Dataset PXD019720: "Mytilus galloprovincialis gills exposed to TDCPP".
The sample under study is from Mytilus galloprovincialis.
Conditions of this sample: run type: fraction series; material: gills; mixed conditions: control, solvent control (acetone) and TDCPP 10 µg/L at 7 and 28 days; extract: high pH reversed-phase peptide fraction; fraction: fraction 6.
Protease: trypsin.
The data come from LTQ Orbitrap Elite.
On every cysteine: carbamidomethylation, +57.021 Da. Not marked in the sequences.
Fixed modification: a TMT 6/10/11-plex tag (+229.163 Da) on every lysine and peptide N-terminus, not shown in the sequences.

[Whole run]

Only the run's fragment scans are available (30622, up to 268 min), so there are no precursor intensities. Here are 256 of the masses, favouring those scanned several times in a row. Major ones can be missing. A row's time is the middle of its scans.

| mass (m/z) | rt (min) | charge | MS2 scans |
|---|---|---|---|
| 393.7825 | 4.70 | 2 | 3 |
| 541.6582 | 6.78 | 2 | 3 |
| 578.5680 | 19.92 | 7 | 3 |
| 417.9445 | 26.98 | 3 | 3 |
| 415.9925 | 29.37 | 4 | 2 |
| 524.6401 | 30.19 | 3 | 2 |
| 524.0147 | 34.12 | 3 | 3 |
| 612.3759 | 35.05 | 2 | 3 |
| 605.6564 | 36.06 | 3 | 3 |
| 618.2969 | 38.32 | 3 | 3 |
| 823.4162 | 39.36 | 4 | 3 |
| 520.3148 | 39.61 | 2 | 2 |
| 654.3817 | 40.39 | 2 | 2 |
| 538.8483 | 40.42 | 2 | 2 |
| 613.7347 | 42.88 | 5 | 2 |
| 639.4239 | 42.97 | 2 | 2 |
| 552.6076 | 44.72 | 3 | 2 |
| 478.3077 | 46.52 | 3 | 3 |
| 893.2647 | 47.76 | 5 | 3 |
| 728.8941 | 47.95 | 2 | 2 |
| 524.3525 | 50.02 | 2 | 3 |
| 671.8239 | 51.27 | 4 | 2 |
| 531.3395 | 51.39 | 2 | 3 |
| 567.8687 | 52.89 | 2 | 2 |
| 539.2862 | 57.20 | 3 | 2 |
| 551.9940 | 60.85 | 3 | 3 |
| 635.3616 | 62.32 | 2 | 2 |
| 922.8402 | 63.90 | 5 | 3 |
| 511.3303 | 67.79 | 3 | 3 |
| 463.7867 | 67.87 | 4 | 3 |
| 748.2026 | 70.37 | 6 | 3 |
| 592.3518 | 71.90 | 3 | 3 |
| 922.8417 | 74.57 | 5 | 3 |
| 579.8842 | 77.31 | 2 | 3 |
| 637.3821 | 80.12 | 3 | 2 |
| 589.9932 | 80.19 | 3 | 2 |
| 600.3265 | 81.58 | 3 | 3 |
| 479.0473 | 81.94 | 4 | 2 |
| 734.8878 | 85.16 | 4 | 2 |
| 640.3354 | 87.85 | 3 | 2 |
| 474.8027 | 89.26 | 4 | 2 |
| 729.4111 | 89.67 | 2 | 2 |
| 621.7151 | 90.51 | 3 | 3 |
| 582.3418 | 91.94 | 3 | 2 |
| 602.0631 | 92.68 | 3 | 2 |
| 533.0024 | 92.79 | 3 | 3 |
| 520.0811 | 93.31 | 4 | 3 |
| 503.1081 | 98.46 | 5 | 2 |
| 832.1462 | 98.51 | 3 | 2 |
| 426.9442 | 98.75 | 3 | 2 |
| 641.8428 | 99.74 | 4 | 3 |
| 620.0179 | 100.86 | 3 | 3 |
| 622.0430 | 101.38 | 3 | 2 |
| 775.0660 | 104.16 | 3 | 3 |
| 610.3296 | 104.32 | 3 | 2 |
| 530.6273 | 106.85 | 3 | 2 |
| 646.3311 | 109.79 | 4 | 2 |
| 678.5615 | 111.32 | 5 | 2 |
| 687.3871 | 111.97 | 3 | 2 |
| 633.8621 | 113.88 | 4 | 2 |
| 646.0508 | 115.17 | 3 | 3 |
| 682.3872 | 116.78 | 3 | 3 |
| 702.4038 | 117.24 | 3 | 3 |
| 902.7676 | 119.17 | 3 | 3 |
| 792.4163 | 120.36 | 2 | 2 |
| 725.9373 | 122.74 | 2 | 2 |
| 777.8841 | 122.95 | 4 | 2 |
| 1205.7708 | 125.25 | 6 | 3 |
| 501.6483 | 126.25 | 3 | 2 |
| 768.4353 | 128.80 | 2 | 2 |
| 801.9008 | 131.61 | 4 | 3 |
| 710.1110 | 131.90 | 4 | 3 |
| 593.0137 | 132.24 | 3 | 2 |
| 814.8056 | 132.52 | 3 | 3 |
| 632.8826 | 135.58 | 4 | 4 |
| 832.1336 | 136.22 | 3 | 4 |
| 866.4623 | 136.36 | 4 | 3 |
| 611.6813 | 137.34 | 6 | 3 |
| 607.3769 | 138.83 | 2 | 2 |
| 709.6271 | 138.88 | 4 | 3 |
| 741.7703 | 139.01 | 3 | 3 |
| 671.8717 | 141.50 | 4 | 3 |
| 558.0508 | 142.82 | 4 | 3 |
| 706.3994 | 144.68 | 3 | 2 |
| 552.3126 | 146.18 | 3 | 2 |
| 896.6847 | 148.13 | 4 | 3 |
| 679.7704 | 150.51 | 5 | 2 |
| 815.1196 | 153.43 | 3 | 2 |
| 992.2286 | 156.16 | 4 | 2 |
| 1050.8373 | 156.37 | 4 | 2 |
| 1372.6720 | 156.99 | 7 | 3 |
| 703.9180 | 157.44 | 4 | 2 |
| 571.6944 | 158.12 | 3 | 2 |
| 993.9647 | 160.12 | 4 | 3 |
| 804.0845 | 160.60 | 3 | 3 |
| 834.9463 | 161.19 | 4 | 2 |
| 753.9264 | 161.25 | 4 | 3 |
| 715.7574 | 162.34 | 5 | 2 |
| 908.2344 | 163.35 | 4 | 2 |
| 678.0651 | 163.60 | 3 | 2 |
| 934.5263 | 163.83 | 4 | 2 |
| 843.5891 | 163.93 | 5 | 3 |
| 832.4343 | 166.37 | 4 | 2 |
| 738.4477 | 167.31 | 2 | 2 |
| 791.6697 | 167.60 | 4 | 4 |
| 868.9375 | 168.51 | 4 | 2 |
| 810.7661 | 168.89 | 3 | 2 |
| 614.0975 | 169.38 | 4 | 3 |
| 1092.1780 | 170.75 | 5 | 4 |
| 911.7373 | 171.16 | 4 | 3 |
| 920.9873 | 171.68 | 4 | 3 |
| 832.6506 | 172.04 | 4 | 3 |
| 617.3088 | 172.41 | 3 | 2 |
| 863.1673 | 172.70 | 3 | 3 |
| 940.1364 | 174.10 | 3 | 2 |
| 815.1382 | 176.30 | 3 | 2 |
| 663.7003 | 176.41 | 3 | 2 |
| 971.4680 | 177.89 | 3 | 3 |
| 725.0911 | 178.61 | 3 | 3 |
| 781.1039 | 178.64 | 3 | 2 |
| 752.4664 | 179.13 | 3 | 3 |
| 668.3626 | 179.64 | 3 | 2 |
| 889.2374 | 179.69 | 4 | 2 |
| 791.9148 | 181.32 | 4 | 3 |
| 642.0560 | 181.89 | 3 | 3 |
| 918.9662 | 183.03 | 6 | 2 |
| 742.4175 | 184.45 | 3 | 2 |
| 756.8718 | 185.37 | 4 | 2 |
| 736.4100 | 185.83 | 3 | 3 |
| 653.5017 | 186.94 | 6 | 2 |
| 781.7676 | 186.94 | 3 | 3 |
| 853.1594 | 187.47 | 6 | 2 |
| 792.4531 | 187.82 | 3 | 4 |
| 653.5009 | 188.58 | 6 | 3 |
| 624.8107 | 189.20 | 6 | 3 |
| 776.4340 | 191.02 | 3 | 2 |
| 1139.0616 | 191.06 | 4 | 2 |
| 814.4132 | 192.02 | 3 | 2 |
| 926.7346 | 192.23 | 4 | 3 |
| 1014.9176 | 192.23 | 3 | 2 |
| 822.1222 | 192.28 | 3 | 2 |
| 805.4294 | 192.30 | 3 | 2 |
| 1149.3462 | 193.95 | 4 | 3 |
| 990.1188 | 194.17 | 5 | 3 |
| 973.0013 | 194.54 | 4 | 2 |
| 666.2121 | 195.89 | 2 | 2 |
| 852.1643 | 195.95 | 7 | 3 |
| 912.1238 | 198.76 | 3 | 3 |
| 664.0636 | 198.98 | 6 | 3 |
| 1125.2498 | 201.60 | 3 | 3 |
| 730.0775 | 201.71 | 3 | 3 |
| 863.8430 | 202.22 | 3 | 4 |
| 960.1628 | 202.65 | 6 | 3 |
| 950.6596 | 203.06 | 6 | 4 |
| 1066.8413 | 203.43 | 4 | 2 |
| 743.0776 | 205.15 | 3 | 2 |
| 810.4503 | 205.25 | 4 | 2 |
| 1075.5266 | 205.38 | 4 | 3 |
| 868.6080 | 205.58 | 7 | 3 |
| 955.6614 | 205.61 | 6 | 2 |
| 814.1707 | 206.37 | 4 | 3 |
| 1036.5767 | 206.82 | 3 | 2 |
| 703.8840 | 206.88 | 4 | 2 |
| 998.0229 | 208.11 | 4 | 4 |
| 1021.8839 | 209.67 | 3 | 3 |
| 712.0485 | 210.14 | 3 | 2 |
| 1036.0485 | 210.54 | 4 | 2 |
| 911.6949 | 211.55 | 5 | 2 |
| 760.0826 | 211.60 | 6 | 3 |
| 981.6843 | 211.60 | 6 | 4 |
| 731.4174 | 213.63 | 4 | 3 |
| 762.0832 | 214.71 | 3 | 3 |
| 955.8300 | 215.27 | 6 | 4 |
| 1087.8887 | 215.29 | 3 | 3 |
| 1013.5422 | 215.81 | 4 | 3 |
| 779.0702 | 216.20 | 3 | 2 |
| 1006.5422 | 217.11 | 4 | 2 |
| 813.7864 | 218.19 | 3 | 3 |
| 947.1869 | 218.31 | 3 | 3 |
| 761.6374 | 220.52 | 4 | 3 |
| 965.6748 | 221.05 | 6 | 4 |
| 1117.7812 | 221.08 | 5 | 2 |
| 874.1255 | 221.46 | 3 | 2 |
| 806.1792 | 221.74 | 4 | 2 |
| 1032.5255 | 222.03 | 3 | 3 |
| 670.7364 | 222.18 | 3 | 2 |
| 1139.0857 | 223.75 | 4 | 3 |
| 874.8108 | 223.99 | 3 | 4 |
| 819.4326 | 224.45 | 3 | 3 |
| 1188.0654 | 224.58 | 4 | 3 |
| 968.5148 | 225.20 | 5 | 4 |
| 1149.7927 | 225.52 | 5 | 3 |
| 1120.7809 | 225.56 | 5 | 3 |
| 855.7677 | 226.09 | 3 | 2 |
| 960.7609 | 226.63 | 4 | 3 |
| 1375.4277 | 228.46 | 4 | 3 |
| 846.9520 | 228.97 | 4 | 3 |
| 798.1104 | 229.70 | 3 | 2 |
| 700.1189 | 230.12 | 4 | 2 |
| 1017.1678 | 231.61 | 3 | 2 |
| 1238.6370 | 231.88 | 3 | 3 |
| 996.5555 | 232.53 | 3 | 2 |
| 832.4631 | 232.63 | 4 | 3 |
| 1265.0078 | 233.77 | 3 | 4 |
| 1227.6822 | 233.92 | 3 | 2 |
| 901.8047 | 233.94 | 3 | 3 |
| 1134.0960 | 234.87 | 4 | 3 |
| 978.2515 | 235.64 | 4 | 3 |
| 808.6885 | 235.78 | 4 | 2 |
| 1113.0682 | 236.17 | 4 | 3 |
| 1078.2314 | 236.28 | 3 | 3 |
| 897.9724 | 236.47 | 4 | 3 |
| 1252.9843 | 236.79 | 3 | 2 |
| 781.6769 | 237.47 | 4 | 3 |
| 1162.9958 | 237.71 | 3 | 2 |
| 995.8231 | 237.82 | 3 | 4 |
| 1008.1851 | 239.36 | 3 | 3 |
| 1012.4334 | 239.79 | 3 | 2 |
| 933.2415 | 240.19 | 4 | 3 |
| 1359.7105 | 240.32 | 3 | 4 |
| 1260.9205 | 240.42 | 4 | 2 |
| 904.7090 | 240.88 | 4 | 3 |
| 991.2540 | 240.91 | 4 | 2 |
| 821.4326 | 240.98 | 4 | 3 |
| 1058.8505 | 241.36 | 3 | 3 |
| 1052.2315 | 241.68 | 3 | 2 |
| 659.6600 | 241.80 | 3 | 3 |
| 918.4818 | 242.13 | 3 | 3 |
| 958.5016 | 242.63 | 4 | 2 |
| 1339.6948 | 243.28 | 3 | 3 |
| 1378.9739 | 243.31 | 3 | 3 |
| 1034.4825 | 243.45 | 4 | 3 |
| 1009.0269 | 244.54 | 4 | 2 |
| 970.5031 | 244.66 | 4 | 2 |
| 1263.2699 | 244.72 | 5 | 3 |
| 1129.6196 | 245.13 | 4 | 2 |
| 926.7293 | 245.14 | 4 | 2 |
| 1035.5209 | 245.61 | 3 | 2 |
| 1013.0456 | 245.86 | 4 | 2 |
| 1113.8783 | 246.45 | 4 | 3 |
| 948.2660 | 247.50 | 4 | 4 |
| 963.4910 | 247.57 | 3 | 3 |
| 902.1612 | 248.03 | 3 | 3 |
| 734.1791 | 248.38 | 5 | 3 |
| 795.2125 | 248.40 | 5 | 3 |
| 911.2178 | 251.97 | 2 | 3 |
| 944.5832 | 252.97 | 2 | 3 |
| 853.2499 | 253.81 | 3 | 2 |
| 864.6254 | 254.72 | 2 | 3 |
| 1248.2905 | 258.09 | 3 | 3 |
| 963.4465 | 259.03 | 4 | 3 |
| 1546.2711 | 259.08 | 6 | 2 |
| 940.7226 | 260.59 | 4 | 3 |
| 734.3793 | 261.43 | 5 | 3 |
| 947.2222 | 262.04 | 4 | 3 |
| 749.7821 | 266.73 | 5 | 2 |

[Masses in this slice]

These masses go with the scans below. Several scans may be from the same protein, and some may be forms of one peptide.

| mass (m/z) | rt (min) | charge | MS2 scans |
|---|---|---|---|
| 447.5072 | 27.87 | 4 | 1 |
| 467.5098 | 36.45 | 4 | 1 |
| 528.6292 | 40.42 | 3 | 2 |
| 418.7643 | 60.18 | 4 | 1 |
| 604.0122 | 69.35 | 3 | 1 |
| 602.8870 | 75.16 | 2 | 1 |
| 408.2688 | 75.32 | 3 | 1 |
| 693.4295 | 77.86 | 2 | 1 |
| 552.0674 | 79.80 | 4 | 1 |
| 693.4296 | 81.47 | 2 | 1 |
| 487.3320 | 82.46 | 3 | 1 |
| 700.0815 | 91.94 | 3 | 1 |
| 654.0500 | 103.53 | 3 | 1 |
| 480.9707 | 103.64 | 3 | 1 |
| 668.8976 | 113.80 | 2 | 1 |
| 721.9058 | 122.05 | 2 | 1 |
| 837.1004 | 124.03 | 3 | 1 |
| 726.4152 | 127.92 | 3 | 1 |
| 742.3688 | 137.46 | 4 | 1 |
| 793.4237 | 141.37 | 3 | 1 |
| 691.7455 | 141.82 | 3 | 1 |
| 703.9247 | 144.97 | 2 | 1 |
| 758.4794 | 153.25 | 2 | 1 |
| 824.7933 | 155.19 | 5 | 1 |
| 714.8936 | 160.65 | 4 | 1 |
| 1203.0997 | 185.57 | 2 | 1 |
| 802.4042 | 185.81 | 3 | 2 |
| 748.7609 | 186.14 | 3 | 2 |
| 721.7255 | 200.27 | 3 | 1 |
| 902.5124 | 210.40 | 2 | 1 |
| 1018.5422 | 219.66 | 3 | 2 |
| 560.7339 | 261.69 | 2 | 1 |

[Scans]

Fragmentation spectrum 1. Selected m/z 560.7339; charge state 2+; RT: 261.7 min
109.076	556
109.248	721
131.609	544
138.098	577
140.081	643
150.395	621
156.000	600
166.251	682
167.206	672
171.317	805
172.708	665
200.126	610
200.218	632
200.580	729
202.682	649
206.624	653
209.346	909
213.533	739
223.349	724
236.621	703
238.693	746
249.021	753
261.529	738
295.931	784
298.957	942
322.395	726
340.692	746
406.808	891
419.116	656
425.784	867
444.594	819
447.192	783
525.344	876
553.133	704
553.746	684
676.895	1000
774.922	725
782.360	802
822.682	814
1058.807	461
Ion assignments: no assignments
Likeliest peptide: no reliable match

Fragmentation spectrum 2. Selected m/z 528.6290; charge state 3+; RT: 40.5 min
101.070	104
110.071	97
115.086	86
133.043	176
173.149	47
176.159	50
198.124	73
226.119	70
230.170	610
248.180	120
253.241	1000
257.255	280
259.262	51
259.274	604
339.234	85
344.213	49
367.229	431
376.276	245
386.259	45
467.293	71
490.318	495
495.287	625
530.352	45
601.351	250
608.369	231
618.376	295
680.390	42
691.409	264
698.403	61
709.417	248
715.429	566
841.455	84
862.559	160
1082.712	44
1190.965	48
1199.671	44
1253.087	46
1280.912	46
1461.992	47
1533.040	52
Ion assignments: 376.276: y1 | 490.318: y2 | 618.376: y3 | 715.429: y4 | 367.229: b1 | 495.287: b2 | 608.369: b3 | 709.417: b4 | 601.351: y3-NH3 | 698.403: y4-NH3 | 691.409: b4-H2O | 339.234: a1 | 467.293: a2 | 198.124: PQ-CO internal | 226.119: PQ internal | 101.070: imm Q | 110.071: imm H | 133.043: imm C(cam) | 230.170: intact tag
Likeliest peptide: HQLTCPQNK
ID confidence: 99%
Competing matches: n/a
Protein: Uncharacterized protein (MGAL_10B081996, A0A8B6C387)

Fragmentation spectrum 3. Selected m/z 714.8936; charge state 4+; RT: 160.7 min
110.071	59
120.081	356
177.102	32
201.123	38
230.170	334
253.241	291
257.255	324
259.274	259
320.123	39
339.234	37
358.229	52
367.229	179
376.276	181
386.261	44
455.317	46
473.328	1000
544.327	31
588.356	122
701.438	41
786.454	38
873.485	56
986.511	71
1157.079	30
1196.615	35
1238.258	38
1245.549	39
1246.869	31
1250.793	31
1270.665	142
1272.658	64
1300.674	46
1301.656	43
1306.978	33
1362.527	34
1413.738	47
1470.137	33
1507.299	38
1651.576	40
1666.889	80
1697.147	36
Ion assignments: 376.276: y1 | 473.328: y2 | 588.356: y3 | 701.438: y4 | 873.485: y6 | 367.229: b1 | 1666.889: b11 | 455.317: y2-H2O | 339.234: a1 | 201.123: LS internal | 320.123: DFG internal | 110.071: imm H | 120.081: imm F | 230.170: intact tag
Likeliest peptide: HPKPDFGDLSNLGFGDLDPK
ID confidence: 90%
Competing matches: n/a
Protein: Creatine kinase (MGAL_10B074657, A0A8B6CKS3)

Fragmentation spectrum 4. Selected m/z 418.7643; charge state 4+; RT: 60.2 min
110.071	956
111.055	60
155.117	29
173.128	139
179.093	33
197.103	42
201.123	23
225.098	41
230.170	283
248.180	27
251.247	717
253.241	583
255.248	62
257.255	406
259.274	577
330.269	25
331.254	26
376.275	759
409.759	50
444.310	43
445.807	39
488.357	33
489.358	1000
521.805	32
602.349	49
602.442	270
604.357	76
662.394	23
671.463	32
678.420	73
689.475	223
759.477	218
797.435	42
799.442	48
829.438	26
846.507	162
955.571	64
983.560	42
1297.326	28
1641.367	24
Ion assignments: 376.275: y1 | 489.358: y2 | 602.442: y3 | 689.475: y4 | 759.477: b3 | 846.507: b4 | 983.560: b5 | 671.463: y4-H2O | 955.571: a5 | 173.128: SL-CO internal | 197.103: SH-CO internal | 201.123: SL internal | 225.098: SH internal | 110.071: imm H | 230.170: intact tag
Likeliest peptide: KGDSHSLLK
ID confidence: 98%
Competing matches: n/a
Protein: Creatine kinase (MGAL_10B074657, A0A8B6CKS3)

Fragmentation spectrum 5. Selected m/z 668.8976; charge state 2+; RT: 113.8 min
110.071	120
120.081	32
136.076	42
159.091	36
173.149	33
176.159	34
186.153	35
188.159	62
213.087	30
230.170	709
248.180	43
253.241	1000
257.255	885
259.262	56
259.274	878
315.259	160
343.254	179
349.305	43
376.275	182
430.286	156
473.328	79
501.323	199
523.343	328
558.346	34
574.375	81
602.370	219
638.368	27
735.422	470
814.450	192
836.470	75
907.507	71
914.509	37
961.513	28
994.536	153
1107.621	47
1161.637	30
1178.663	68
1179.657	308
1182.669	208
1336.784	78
Ion assignments: 376.275: y1 | 523.343: y2 | 638.368: y3 | 735.422: y4 | 836.470: y5 | 907.507: y6 | 994.536: y7 | 343.254: b1 | 430.286: b2 | 501.323: b3 | 602.370: b4 | 814.450: b6 | 961.513: b7 | 315.259: a1 | 473.328: a3 | 574.375: a4 | 1336.784: precursor | 120.081: imm F | 230.170: intact tag
Likeliest peptide: LSATPDFK
ID confidence: 99%
Competing matches: n/a
Protein: Creatine kinase (MGAL_10B074657, A0A8B6CKS3)

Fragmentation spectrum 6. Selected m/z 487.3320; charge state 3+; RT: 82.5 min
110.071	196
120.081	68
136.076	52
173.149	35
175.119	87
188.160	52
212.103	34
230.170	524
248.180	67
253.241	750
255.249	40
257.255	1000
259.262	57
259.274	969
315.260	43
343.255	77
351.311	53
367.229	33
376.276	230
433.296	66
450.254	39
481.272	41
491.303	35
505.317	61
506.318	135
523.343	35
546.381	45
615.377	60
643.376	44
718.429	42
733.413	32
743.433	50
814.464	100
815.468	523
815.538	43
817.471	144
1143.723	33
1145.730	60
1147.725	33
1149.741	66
Ion assignments: 376.276: y1 | 433.296: y2 | 546.381: y3 | 815.538: b3 | 230.170: intact tag
Likeliest peptide: KVEVIGK
ID confidence: 90%
Competing matches: n/a
Protein: Nesprin-1 (MGAL_10B092269, A0A8B6GHV0)

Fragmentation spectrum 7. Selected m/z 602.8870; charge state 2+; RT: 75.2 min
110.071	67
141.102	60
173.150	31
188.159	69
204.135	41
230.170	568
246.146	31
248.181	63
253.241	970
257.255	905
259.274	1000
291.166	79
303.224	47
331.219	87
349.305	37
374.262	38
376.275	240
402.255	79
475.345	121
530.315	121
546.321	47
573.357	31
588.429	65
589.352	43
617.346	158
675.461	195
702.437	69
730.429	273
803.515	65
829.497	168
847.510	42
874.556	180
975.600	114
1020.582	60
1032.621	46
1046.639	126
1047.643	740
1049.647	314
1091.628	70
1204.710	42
Ion assignments: 376.275: y1 | 475.345: y2 | 588.429: y3 | 675.461: y4 | 803.515: y5 | 874.556: y6 | 331.219: b1 | 402.255: b2 | 530.315: b3 | 617.346: b4 | 730.429: b5 | 829.497: b6 | 303.224: a1 | 374.262: a2 | 589.352: a4 | 702.437: a5 | 230.170: intact tag
Likeliest peptide: TAQSLVK
ID confidence: 99%
Competing matches: n/a
Protein: Nesprin-1 (MGAL_10B092269, A0A8B6GHV0)

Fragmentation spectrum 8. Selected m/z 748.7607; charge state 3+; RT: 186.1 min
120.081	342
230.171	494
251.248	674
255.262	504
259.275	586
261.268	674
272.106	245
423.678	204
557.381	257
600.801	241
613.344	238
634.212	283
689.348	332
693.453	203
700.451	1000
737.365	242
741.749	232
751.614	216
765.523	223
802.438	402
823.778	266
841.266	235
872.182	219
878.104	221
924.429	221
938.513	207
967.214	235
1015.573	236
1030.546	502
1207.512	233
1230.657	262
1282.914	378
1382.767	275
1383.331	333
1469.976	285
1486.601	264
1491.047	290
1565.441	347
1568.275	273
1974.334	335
Ion assignments: 700.451: y4 | 689.348: b4 | 802.438: b5 | 1030.546: b7 | 230.171: intact tag
Likeliest peptide: GCIELIDVSSQLPNLK
ID confidence: 90%
Competing matches: n/a
Protein: tRNA (Cytosine34-C5)-methyltransferase (MGAL_10B030789, A0A8B6GT13)

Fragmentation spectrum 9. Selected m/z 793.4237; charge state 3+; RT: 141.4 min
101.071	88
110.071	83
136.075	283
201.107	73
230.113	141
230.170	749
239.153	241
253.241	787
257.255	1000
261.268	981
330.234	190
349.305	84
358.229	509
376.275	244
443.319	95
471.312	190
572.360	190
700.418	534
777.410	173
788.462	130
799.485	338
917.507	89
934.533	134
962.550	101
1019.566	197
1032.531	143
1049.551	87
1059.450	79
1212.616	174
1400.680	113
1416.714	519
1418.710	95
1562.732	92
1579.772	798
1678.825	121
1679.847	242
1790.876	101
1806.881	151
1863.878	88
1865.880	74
Ion assignments: 376.275: y1 | 934.533: y5 | 1049.551: y6 | 1212.616: y7 | 1416.714: y9 | 1579.772: y10 | 1678.825: y11 | 358.229: b1 | 471.312: b2 | 572.360: b3 | 700.418: b4 | 799.485: b5 | 962.550: b6 | 1019.566: b7 | 788.462: y4-NH3 | 917.507: y5-NH3 | 1032.531: y6-NH3 | 1562.732: y10-NH3 | 330.234: a1 | 443.319: a2 | 230.113: TQ internal | 101.071: imm Q | 136.075: imm Y | 230.170: intact tag
Likeliest peptide: QITQVYGFYDECLRK
ID confidence: 99%
Competing matches: n/a
Protein: Serine/threonine-protein phosphatase (MGAL_10B063881, A0A8B6HGT0)

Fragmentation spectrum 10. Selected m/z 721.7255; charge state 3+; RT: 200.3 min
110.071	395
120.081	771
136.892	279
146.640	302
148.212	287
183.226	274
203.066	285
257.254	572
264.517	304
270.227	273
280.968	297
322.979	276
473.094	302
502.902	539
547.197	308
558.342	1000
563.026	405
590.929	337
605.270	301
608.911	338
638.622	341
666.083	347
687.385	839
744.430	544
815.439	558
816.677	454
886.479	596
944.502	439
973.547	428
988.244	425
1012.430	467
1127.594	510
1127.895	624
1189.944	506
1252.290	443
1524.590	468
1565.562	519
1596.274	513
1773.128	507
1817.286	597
Ion assignments: 744.430: y7 | 944.502: y9 | 558.342: b3 | 687.385: b4 | 815.439: b5 | 886.479: b6 | 120.081: imm F
Likeliest peptide: TNLEQAFSVAESQLGIAR
ID confidence: 90%
Competing matches: n/a
Protein: Nesprin-1 (MGAL_10B092269, A0A8B6GHV0)

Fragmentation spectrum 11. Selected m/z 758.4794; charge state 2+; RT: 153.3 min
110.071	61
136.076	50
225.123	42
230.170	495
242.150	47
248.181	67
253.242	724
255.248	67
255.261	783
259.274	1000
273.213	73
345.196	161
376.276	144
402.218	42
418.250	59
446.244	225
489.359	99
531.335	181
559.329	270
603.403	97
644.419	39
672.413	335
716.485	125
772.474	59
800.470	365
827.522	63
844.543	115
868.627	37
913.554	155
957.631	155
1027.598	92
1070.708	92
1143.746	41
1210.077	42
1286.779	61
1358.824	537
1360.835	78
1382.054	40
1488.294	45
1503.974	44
Ion assignments: 376.276: y1 | 489.359: y2 | 603.403: y3 | 716.485: y4 | 844.543: y5 | 957.631: y6 | 1070.708: y7 | 345.196: b1 | 446.244: b2 | 559.329: b3 | 672.413: b4 | 800.470: b5 | 913.554: b6 | 1027.598: b7 | 827.522: y5-NH3 | 418.250: a2 | 531.335: a3 | 644.419: a4 | 772.474: a5 | 230.170: intact tag
Likeliest peptide: DTILQLNLK
ID confidence: 99%
Competing matches: n/a
Protein: Guanine nucleotide-binding protein subunit alpha (MGAL_10B079922, A0A8B6GHF9)

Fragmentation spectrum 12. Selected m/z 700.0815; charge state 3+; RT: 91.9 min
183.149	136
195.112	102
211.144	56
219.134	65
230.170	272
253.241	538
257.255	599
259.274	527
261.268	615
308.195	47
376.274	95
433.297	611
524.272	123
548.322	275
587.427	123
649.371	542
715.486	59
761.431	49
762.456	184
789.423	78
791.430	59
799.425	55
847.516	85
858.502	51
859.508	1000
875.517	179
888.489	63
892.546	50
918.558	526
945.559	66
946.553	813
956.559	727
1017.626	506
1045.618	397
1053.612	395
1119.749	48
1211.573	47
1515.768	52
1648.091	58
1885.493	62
Ion assignments: 376.274: y1 | 433.297: y2 | 548.322: y3 | 649.371: y4 | 762.456: y5 | 859.508: y6 | 956.559: y7 | 1053.612: y8 | 587.427: b1 | 715.486: b2 | 875.517: b3 | 946.553: b4 | 1045.618: b5 | 847.516: a3 | 918.558: a4 | 1017.626: a5 | 183.149: PL-CO internal | 195.112: PP internal | 211.144: PL internal | 308.195: PPL internal | 524.272: PPLTN[+0.9840] internal | 230.170: intact tag
Likeliest peptide: KQCAVPPPLTN[+0.9840]GK
ID confidence: 99%
Competing matches: n/a
Protein: Uncharacterized protein (MGAL_10B081996, A0A8B6C387)

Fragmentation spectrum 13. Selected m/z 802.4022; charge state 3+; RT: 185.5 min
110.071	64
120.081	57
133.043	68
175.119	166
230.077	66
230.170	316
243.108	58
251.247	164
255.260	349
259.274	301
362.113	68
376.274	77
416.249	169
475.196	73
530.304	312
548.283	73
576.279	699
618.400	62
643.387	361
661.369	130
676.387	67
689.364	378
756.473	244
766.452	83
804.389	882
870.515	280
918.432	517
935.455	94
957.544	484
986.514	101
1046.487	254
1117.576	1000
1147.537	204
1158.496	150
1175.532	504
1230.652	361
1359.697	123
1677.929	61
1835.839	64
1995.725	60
Ion assignments: 175.119: y1 | 530.304: y4 | 643.387: y5 | 756.473: y6 | 870.515: y7 | 957.544: y8 | 1117.576: y9 | 1230.652: y10 | 1359.697: y11 | 416.249: b1 | 576.279: b2 | 689.364: b3 | 804.389: b4 | 918.432: b5 | 1046.487: b6 | 1175.532: b7 | 1158.496: b7-NH3 | 548.283: a2 | 661.369: a3 | 1147.537: a7 | 230.077: DN internal | 243.108: NQ internal | 362.113: CSN internal | 475.196: ICSN internal | 133.043: imm C(cam) | 230.170: intact tag
Likeliest peptide: WCLDNQEICSNLIQNLR
ID confidence: 99%
Competing matches: n/a
Protein: Uncharacterized protein (MGAL_10B026681, A0A8B6C366)

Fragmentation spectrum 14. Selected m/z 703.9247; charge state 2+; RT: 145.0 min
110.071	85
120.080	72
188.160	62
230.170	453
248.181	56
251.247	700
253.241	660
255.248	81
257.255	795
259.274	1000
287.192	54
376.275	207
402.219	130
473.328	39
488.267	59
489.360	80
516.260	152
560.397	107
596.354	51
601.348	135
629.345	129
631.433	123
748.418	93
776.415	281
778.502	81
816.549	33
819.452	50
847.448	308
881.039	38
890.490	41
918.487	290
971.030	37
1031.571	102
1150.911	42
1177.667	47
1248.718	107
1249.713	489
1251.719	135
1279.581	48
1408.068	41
Ion assignments: 376.275: y1 | 489.360: y2 | 560.397: y3 | 631.433: y4 | 778.502: y5 | 287.192: b1 | 402.219: b2 | 516.260: b3 | 629.345: b4 | 776.415: b5 | 847.448: b6 | 918.487: b7 | 1031.571: b8 | 488.267: a3 | 601.348: a4 | 748.418: a5 | 819.452: a6 | 890.490: a7 | 120.080: imm F | 230.170: intact tag
Likeliest peptide: GDNLFAAIK
ID confidence: 99%
Competing matches: n/a
Protein: PBZ-type domain-containing protein (MGAL_10B003365, A0A8B6FST6)

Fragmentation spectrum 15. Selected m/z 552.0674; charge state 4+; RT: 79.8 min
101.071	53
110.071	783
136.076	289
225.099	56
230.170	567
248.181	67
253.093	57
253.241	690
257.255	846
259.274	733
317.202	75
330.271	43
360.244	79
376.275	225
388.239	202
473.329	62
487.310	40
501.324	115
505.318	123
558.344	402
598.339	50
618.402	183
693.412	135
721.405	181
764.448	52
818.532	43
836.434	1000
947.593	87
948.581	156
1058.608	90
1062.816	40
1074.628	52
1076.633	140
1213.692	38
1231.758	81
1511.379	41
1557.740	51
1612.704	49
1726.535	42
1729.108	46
Ion assignments: 376.275: y1 | 505.318: y2 | 618.402: y3 | 317.202: b1 | 388.239: b2 | 501.324: b3 | 558.344: b4 | 721.405: b5 | 836.434: b6 | 487.310: y2-H2O | 360.244: a2 | 473.329: a3 | 693.412: a5 | 225.099: DH-CO internal | 253.093: DH internal | 101.071: imm Q | 110.071: imm H | 136.076: imm Y | 230.170: intact tag
Likeliest peptide: SALGYDHQEKLEK
ID confidence: 99%
Competing matches: n/a
Protein: Cortactin (MGAL_10B060792, A0A8B6BP95)

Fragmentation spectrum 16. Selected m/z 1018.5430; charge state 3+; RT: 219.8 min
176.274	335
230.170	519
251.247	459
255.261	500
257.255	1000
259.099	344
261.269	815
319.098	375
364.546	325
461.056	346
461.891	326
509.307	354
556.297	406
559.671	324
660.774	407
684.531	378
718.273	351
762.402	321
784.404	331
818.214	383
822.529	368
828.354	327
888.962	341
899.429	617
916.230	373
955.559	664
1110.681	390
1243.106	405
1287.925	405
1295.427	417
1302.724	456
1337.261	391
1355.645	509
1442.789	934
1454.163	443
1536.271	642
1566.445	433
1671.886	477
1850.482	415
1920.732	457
Ion assignments: 955.559: y8 | 1442.789: y12 | 1671.886: y14 | 556.297: b2 | 784.404: b4 | 899.429: b5 | 230.170: intact tag
Likeliest peptide: YYLDDVDRLTQPNYLPTLQDILR
ID confidence: 90%
Competing matches: n/a
Protein: Guanine nucleotide-binding protein subunit alpha (MGAL_10B079922, A0A8B6GHF9)

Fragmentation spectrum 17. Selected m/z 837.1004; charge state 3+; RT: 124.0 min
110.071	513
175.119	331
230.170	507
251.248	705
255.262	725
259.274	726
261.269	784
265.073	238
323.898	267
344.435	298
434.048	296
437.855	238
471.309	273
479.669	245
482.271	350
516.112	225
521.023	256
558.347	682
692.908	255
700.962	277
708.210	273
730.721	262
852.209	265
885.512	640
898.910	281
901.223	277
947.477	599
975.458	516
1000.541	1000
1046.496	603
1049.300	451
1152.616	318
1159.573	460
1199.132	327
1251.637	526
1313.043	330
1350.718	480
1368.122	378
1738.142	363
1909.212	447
Ion assignments: 175.119: y1 | 885.512: y8 | 1000.541: y9 | 1251.637: y11 | 1350.718: y12 | 471.309: b2 | 558.347: b3 | 975.458: b6 | 1046.496: b7 | 1159.573: b8 | 482.271: y4-NH3 | 110.071: imm H | 230.170: intact tag
Likeliest peptide: LQSPCCAIVNHDATTLPNIR
ID confidence: 90%
Competing matches: n/a
Protein: tRNA (Cytosine34-C5)-methyltransferase (MGAL_10B030789, A0A8B6GT13)

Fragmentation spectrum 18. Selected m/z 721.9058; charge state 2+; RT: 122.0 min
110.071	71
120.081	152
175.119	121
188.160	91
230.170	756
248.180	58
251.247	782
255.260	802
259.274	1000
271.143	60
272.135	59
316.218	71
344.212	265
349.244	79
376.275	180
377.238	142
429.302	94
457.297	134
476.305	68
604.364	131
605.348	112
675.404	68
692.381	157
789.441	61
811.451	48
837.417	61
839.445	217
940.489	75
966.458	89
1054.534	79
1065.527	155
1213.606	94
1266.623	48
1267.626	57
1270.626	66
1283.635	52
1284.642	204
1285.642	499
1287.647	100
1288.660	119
Ion assignments: 376.275: y1 | 839.445: y5 | 344.212: b1 | 457.297: b2 | 604.364: b3 | 675.404: b4 | 789.441: b5 | 316.218: a1 | 429.302: a2 | 120.081: imm F | 230.170: intact tag
Likeliest peptide: NLFANYDK
ID confidence: 99%
Competing matches: n/a
Protein: Nesprin-1 (MGAL_10B092269, A0A8B6GHV0)
Further peaks fit a co-eluting peptide: FVESFTNVNR [z=2] - 175.119: y1 | 476.305: b2 | 605.348: b3 | 692.381: b4 | 837.417: y7 | 966.458: y8 | 1054.534: b7 | 1065.527: y9

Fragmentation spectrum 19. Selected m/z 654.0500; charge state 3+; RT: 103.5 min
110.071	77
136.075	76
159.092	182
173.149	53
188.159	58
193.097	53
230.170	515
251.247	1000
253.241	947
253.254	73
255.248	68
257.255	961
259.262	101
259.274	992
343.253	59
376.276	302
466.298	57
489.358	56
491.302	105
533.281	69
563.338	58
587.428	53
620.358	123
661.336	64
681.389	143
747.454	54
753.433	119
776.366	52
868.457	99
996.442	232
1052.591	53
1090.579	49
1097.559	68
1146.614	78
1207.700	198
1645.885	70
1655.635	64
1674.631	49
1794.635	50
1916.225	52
Ion assignments: 376.276: y1 | 491.302: y2 | 753.433: y4 | 868.457: y5 | 1097.559: y7 | 587.428: b1 | 1207.700: b6 | 136.075: imm Y | 230.170: intact tag
Likeliest peptide: KYLTQDVYDK
ID confidence: 70%
Competing matches: KYITQDVYDK (confidence 15%)
Leucine and isoleucine cannot be told apart here.
Protein: Creatine kinase (MGAL_10B074657, A0A8B6CKS3)

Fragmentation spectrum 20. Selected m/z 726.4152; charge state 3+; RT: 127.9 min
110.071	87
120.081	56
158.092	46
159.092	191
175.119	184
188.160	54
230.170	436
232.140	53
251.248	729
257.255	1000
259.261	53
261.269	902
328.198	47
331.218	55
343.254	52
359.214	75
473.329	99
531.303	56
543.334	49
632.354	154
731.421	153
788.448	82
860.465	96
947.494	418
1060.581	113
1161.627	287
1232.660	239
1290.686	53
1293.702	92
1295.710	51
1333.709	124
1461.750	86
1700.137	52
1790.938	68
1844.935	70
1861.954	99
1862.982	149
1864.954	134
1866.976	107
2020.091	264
Ion assignments: 175.119: y1 | 232.140: y2 | 531.303: y4 | 632.354: y5 | 731.421: y6 | 860.465: y7 | 947.494: y8 | 1060.581: y9 | 1161.627: y10 | 1232.660: y11 | 1333.709: y12 | 359.214: b1 | 158.092: y1-NH3 | 328.198: y3-NH3 | 331.218: a1 | 159.092: imm W | 230.170: intact tag
Likeliest peptide: EKQTATLSEVTWLGR
ID confidence: 99%
Competing matches: n/a
Protein: Signal recognition particle subunit SRP68 (MGAL_10B033792, A0A8B6H4W1)

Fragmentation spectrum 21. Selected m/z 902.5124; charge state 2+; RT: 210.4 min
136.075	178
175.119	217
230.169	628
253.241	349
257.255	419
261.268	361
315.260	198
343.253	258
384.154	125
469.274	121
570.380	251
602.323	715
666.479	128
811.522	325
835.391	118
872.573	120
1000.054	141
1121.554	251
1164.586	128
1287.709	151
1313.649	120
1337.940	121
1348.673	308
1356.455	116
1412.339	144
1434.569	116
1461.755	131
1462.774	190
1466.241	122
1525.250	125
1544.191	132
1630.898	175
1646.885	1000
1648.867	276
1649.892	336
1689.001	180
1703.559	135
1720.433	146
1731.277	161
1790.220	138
Ion assignments: 175.119: y1 | 602.323: y5 | 1121.554: y10 | 1348.673: y12 | 1461.755: y13 | 343.253: b1 | 570.380: b3 | 811.522: b6 | 315.260: a1 | 136.075: imm Y | 230.169: intact tag
Likeliest peptide: LLNLGAYIDAIQDR
ID confidence: 99%
Competing matches: n/a
Protein: Palmitoyl-protein thioesterase 1 (MGAL_10B082626, A0A8B6D6E2)

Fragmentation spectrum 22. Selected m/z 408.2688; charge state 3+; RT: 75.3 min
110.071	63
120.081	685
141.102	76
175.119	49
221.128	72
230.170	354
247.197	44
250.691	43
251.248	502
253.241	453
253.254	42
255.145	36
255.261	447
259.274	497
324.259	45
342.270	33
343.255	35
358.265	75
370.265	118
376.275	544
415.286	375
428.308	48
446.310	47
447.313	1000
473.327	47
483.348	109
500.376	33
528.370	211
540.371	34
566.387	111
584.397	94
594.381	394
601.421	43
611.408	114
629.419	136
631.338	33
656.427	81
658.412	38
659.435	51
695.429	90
Ion assignments: no assignments
Likeliest peptide: no reliable match

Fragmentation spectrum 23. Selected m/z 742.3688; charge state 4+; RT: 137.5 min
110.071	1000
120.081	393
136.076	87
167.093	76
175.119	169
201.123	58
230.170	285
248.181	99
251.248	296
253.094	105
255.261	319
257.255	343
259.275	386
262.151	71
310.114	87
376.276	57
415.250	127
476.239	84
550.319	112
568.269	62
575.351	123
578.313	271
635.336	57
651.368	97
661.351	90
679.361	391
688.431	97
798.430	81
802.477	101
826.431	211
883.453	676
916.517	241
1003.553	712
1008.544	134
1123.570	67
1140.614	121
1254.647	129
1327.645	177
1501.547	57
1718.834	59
Ion assignments: 175.119: y1 | 262.151: y2 | 575.351: y5 | 688.431: y6 | 802.477: y7 | 916.517: y8 | 1003.553: y9 | 1140.614: y10 | 1254.647: y11 | 1718.834: y15 | 415.250: b3 | 578.313: b4 | 679.361: b5 | 826.431: b6 | 883.453: b7 | 568.269: b9^2+ | 1123.570: y10-NH3 | 661.351: b5-H2O | 550.319: a4 | 651.368: a5 | 798.430: a6 | 201.123: IS internal | 253.094: HD internal | 310.114: GHD internal | 110.071: imm H | 120.081: imm F | 136.076: imm Y | 230.170: intact tag
Likeliest peptide: GAGYTFGHDISETFNHSNNLTLVSR
ID confidence: 99%
Competing matches: n/a
Protein: Serine/threonine-protein phosphatase (MGAL_10B063881, A0A8B6HGT0)

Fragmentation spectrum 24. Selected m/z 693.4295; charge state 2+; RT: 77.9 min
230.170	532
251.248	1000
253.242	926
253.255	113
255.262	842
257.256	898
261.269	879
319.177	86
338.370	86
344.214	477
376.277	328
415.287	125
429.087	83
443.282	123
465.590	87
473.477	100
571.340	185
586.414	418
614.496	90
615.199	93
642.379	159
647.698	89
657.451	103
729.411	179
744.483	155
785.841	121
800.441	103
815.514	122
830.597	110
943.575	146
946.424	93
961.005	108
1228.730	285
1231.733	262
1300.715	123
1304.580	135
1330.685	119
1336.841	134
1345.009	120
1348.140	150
Ion assignments: 376.277: y1 | 586.414: y3 | 657.451: y4 | 744.483: y5 | 815.514: y6 | 943.575: y7 | 344.214: b1 | 443.282: b2 | 571.340: b3 | 642.379: b4 | 729.411: b5 | 800.441: b6 | 415.287: a2 | 230.170: intact tag
Likeliest peptide: NVQASAPIK
ID confidence: 99%
Competing matches: n/a
Protein: Nesprin-1 (MGAL_10B092269, A0A8B6GHV0)

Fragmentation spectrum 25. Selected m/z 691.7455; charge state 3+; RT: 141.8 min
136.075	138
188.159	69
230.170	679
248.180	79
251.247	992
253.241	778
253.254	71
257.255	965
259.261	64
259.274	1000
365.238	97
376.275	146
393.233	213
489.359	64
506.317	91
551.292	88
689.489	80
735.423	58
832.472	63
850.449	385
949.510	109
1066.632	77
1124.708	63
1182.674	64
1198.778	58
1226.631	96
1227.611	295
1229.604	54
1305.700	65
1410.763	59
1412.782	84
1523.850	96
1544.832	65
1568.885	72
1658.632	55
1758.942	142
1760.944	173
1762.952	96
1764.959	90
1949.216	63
Ion assignments: 376.275: y1 | 489.359: y2 | 1124.708: y5 | 393.233: b1 | 506.317: b2 | 735.423: b4 | 850.449: b5 | 949.510: b6 | 1227.611: b8 | 365.238: a1 | 136.075: imm Y | 230.170: intact tag
Likeliest peptide: YLTQDVYDKLK
ID confidence: 80%
Competing matches: YITQDVYDKLK (confidence 20%)
Leucine and isoleucine cannot be told apart here.
Protein: Creatine kinase (MGAL_10B074657, A0A8B6CKS3)

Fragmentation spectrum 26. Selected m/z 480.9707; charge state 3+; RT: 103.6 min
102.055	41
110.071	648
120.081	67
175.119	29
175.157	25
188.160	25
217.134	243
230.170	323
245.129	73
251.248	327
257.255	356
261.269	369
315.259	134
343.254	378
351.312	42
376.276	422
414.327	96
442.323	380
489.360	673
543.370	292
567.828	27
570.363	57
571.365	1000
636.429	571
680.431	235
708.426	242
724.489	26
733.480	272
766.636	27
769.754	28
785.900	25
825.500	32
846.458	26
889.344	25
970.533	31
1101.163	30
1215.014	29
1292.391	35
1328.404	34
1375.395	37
Ion assignments: 376.276: y1 | 489.360: y2 | 636.429: y3 | 733.480: y4 | 343.254: b1 | 442.323: b2 | 571.365: b3 | 708.426: b4 | 315.259: a1 | 414.327: a2 | 543.370: a3 | 680.431: a4 | 217.134: PF-CO internal | 245.129: PF internal | 102.055: imm E | 110.071: imm H | 120.081: imm F | 230.170: intact tag
Likeliest peptide: LVEHPFIK
ID confidence: 99%
Competing matches: n/a
Protein: mitogen-activated protein kinase kinase (MGAL_10B032708, A0A0C5PTA2)

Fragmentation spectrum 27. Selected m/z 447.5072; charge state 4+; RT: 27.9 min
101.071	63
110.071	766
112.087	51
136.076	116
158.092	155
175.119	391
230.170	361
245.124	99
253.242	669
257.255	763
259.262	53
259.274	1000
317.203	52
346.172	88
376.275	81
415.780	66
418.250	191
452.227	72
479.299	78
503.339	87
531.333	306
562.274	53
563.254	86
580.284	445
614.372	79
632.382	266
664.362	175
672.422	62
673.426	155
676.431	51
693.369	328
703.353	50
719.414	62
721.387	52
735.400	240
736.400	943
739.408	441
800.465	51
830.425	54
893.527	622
Ion assignments: 175.119: y1 | 452.227: y3 | 580.284: y4 | 693.369: y5 | 830.425: y6 | 479.299: b4^2+ | 158.092: y1-NH3 | 562.274: y4-H2O | 563.254: y4-NH3 | 101.071: imm Q | 110.071: imm H | 112.087: imm R-NH3 | 136.076: imm Y | 230.170: intact tag
Likeliest peptide: KNQQHIQNYR
ID confidence: 99%
Competing matches: n/a
Protein: PBZ-type domain-containing protein (MGAL_10B003365, A0A8B6FST6)

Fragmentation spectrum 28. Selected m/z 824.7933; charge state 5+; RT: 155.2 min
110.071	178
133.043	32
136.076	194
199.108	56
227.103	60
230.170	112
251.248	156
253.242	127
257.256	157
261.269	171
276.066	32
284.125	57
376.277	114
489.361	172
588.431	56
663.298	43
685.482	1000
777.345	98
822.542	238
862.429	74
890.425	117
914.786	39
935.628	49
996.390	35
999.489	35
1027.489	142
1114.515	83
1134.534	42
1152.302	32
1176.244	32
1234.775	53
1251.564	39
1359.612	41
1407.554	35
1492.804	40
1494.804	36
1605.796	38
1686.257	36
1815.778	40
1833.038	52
Ion assignments: 376.277: y1 | 489.361: y2 | 588.431: y3 | 685.482: y4 | 822.542: y5 | 935.628: y6 | 1234.775: y9 | 663.298: b4 | 777.345: b5 | 890.425: b6 | 1027.489: b7 | 1114.515: b8 | 1251.564: b9 | 862.429: a6 | 999.489: a7 | 199.108: PE-CO internal | 227.103: PE internal | 276.066: CD internal | 284.125: PEG internal | 110.071: imm H | 133.043: imm C(cam) | 136.076: imm Y | 230.170: intact tag
Likeliest peptide: SGCENLHSHCGVYACDPEGYDTFADLLHPVIK
ID confidence: 90%
Competing matches: n/a
Protein: Creatine kinase (MGAL_10B074657, A0A8B6CKS3)

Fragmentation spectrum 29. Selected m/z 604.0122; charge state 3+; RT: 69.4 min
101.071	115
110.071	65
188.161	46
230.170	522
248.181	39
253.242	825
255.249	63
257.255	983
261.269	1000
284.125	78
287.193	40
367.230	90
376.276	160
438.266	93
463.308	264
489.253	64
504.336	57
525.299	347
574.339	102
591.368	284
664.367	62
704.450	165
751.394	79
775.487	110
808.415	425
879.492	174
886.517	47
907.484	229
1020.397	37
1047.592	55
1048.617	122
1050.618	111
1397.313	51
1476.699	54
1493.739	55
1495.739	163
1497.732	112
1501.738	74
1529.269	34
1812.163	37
Ion assignments: 376.276: y1 | 463.308: y2 | 591.368: y3 | 704.450: y4 | 775.487: y5 | 367.230: b1 | 438.266: b2 | 525.299: b3 | 751.394: b5 | 808.415: b6 | 907.484: b7 | 574.339: y3-NH3 | 886.517: y6-NH3 | 879.492: a7 | 284.125: PEG internal | 101.071: imm Q | 110.071: imm H | 230.170: intact tag
Likeliest peptide: HASPEGVQALQSK
ID confidence: 99%
Competing matches: n/a
Protein: Nesprin-1 (MGAL_10B092269, A0A8B6GHV0)

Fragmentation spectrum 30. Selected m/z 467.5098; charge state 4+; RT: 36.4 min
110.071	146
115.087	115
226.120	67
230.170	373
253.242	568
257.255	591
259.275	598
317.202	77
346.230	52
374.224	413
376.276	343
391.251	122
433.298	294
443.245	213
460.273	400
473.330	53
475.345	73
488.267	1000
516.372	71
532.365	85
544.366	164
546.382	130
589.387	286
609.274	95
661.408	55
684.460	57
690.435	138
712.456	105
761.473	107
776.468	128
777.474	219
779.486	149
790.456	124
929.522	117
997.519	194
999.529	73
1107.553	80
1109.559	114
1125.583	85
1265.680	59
Ion assignments: 376.276: y1 | 433.298: y2 | 546.382: y3 | 661.408: y4 | 790.456: y5 | 317.202: b1 | 374.224: b2 | 488.267: b3 | 929.522: y6-NH3 | 1265.680: y9-NH3 | 346.230: a2 | 460.273: a3 | 110.071: imm H | 230.170: intact tag
Likeliest peptide: SGNPQAHREDLGK
ID confidence: 99%
Competing matches: n/a
Protein: Pericentriolar material 1 protein (MGAL_10B075933, A0A8B6DK06)

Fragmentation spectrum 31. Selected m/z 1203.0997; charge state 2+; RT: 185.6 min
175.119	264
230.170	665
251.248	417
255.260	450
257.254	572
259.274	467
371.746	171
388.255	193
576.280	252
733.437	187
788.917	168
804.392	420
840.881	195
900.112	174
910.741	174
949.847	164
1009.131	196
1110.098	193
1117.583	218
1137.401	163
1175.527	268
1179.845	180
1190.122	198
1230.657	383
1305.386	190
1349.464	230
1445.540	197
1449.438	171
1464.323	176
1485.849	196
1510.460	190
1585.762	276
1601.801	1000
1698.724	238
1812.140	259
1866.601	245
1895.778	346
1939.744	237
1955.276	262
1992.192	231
The same neutral mass as scan 13, at another charge and at about the same time. The peaks in common include that scan's b2, b4, b7, y1, y9 and y10.
Ion assignments: 175.119: y1 | 1117.583: y9 | 1230.657: y10 | 1601.801: y13 | 576.280: b2 | 804.392: b4 | 1175.527: b7 | 388.255: a1 | 230.170: intact tag
Likeliest peptide: WCLDNQEICSNLIQNLR
ID confidence: 90%
Competing matches: n/a
Protein: Uncharacterized protein (MGAL_10B026681, A0A8B6C366)

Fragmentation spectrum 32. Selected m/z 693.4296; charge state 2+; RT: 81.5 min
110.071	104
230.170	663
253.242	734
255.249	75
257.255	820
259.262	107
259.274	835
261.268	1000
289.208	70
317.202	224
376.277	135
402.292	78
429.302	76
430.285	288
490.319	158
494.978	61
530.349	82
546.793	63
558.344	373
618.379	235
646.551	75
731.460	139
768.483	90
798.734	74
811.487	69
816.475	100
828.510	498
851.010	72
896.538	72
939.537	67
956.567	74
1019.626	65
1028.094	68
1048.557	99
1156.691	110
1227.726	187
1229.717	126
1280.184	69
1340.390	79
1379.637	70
Ion assignments: 376.277: y1 | 490.319: y2 | 618.379: y3 | 731.460: y4 | 828.510: y5 | 956.567: y6 | 317.202: b1 | 430.285: b2 | 558.344: b3 | 768.483: b5 | 896.538: b6 | 811.487: y5-NH3 | 939.537: y6-NH3 | 289.208: a1 | 402.292: a2 | 530.349: a3 | 230.170: intact tag
Likeliest peptide: SIQPIQNK
ID confidence: 99%
Competing matches: n/a
Protein: Exocyst complex component 3 (MGAL_10B004959, A0A8B6G0V1)

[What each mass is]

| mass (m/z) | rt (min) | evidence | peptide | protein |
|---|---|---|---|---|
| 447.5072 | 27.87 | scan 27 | KNQQHIQNYR | PBZ-type domain-containing protein (A0A8B6FST6) |
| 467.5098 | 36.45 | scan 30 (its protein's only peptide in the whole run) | SGNPQAHREDLGK | Pericentriolar material 1 protein (A0A8B6DK06) (rests on one peptide) |
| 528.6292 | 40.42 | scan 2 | HQLTCPQNK | Uncharacterized protein (A0A8B6C387) |
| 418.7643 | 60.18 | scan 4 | KGDSHSLLK | Creatine kinase (A0A8B6CKS3) |
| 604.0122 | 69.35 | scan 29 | HASPEGVQALQSK | Nesprin-1 (A0A8B6GHV0) |
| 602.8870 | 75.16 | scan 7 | TAQSLVK | Nesprin-1 (A0A8B6GHV0) |
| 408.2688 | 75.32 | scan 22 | unlabelled | - |
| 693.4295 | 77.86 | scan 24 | NVQASAPIK | Nesprin-1 (A0A8B6GHV0) |
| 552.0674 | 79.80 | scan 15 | SALGYDHQEKLEK | Cortactin (A0A8B6BP95) |
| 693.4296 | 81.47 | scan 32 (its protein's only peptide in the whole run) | SIQPIQNK | Exocyst complex component 3 (A0A8B6G0V1) (rests on one peptide) |
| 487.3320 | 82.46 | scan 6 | KVEVIGK | Nesprin-1 (A0A8B6GHV0) |
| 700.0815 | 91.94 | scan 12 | KQCAVPPPLTN[+0.9840]GK | Uncharacterized protein (A0A8B6C387) |
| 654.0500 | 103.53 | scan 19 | KYLTQDVYDK (I or L uncertain) | Creatine kinase (A0A8B6CKS3) |
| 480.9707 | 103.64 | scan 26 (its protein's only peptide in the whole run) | LVEHPFIK | mitogen-activated protein kinase kinase (A0A0C5PTA2) (rests on one peptide) |
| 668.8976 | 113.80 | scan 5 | LSATPDFK | Creatine kinase (A0A8B6CKS3) |
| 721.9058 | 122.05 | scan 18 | NLFANYDK | Nesprin-1 (A0A8B6GHV0) |
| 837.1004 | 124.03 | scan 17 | LQSPCCAIVNHDATTLPNIR | tRNA (Cytosine34-C5)-methyltransferase (A0A8B6GT13) |
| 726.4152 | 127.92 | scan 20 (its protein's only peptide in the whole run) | EKQTATLSEVTWLGR | Signal recognition particle subunit SRP68 (A0A8B6H4W1) (rests on one peptide) |
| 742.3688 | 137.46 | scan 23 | GAGYTFGHDISETFNHSNNLTLVSR | Serine/threonine-protein phosphatase (A0A8B6HGT0) |
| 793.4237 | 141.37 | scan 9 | QITQVYGFYDECLRK | Serine/threonine-protein phosphatase (A0A8B6HGT0) |
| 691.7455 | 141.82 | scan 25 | YLTQDVYDKLK (I or L uncertain) | Creatine kinase (A0A8B6CKS3) |
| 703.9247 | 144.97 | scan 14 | GDNLFAAIK | PBZ-type domain-containing protein (A0A8B6FST6) |
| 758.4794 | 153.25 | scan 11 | DTILQLNLK | Guanine nucleotide-binding protein subunit alpha (A0A8B6GHF9) |
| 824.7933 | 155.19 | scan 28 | SGCENLHSHCGVYACDPEGYDTFADLLHPVIK | Creatine kinase (A0A8B6CKS3) |
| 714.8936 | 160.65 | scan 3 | HPKPDFGDLSNLGFGDLDPK | Creatine kinase (A0A8B6CKS3) |
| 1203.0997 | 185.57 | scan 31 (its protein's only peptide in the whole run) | WCLDNQEICSNLIQNLR | Uncharacterized protein (A0A8B6C366) (rests on one peptide) |
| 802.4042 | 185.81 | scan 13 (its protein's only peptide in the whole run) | WCLDNQEICSNLIQNLR | Uncharacterized protein (A0A8B6C366) (rests on one peptide) |
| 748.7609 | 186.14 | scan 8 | GCIELIDVSSQLPNLK | tRNA (Cytosine34-C5)-methyltransferase (A0A8B6GT13) |
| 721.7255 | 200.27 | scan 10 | TNLEQAFSVAESQLGIAR | Nesprin-1 (A0A8B6GHV0) |
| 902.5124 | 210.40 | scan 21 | LLNLGAYIDAIQDR | Palmitoyl-protein thioesterase 1 (A0A8B6D6E2) |
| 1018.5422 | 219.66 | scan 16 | YYLDDVDRLTQPNYLPTLQDILR | Guanine nucleotide-binding protein subunit alpha (A0A8B6GHF9) |
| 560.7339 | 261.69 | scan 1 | unlabelled | - |

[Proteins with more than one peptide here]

- Scans 2 and 12: 2 peptides of Uncharacterized protein (MGAL_10B081996, A0A8B6C387). These scans cover residues 77-89 and 393-401 of its 900 residues.
- Scans 3, 4, 5, 19, 25 and 28: 6 peptides of Creatine kinase (MGAL_10B074657, A0A8B6CKS3). These scans cover residues 13-33, 49-80, 90-109 and 516-523 of its 593 residues.
- Scans 6, 7, 10, 18, 24 and 29: 6 peptides of Nesprin-1 (MGAL_10B092269, A0A8B6GHV0). These scans cover residues 258-275, 561-568, 712-718, 779-785, 1020-1028 and 1742-1754 of its 2602 residues.
- Scans 8 and 17: 2 peptides of tRNA (Cytosine34-C5)-methyltransferase (MGAL_10B030789, A0A8B6GT13). These scans cover residues 34-53 and 143-158 of its 315 residues.
- Scans 9 and 23: 2 peptides of Serine/threonine-protein phosphatase (MGAL_10B063881, A0A8B6HGT0). These scans cover residues 125-139 and 218-242 of its 312 residues.
- Scans 11 and 16: 2 peptides of Guanine nucleotide-binding protein subunit alpha (MGAL_10B079922, A0A8B6GHF9). These scans cover residues 135-157 and 322-330 of its 335 residues.
- Scans 14 and 27: 2 peptides of PBZ-type domain-containing protein (MGAL_10B003365, A0A8B6FST6). These scans cover residues 19-28 and 260-268 of its 449 residues.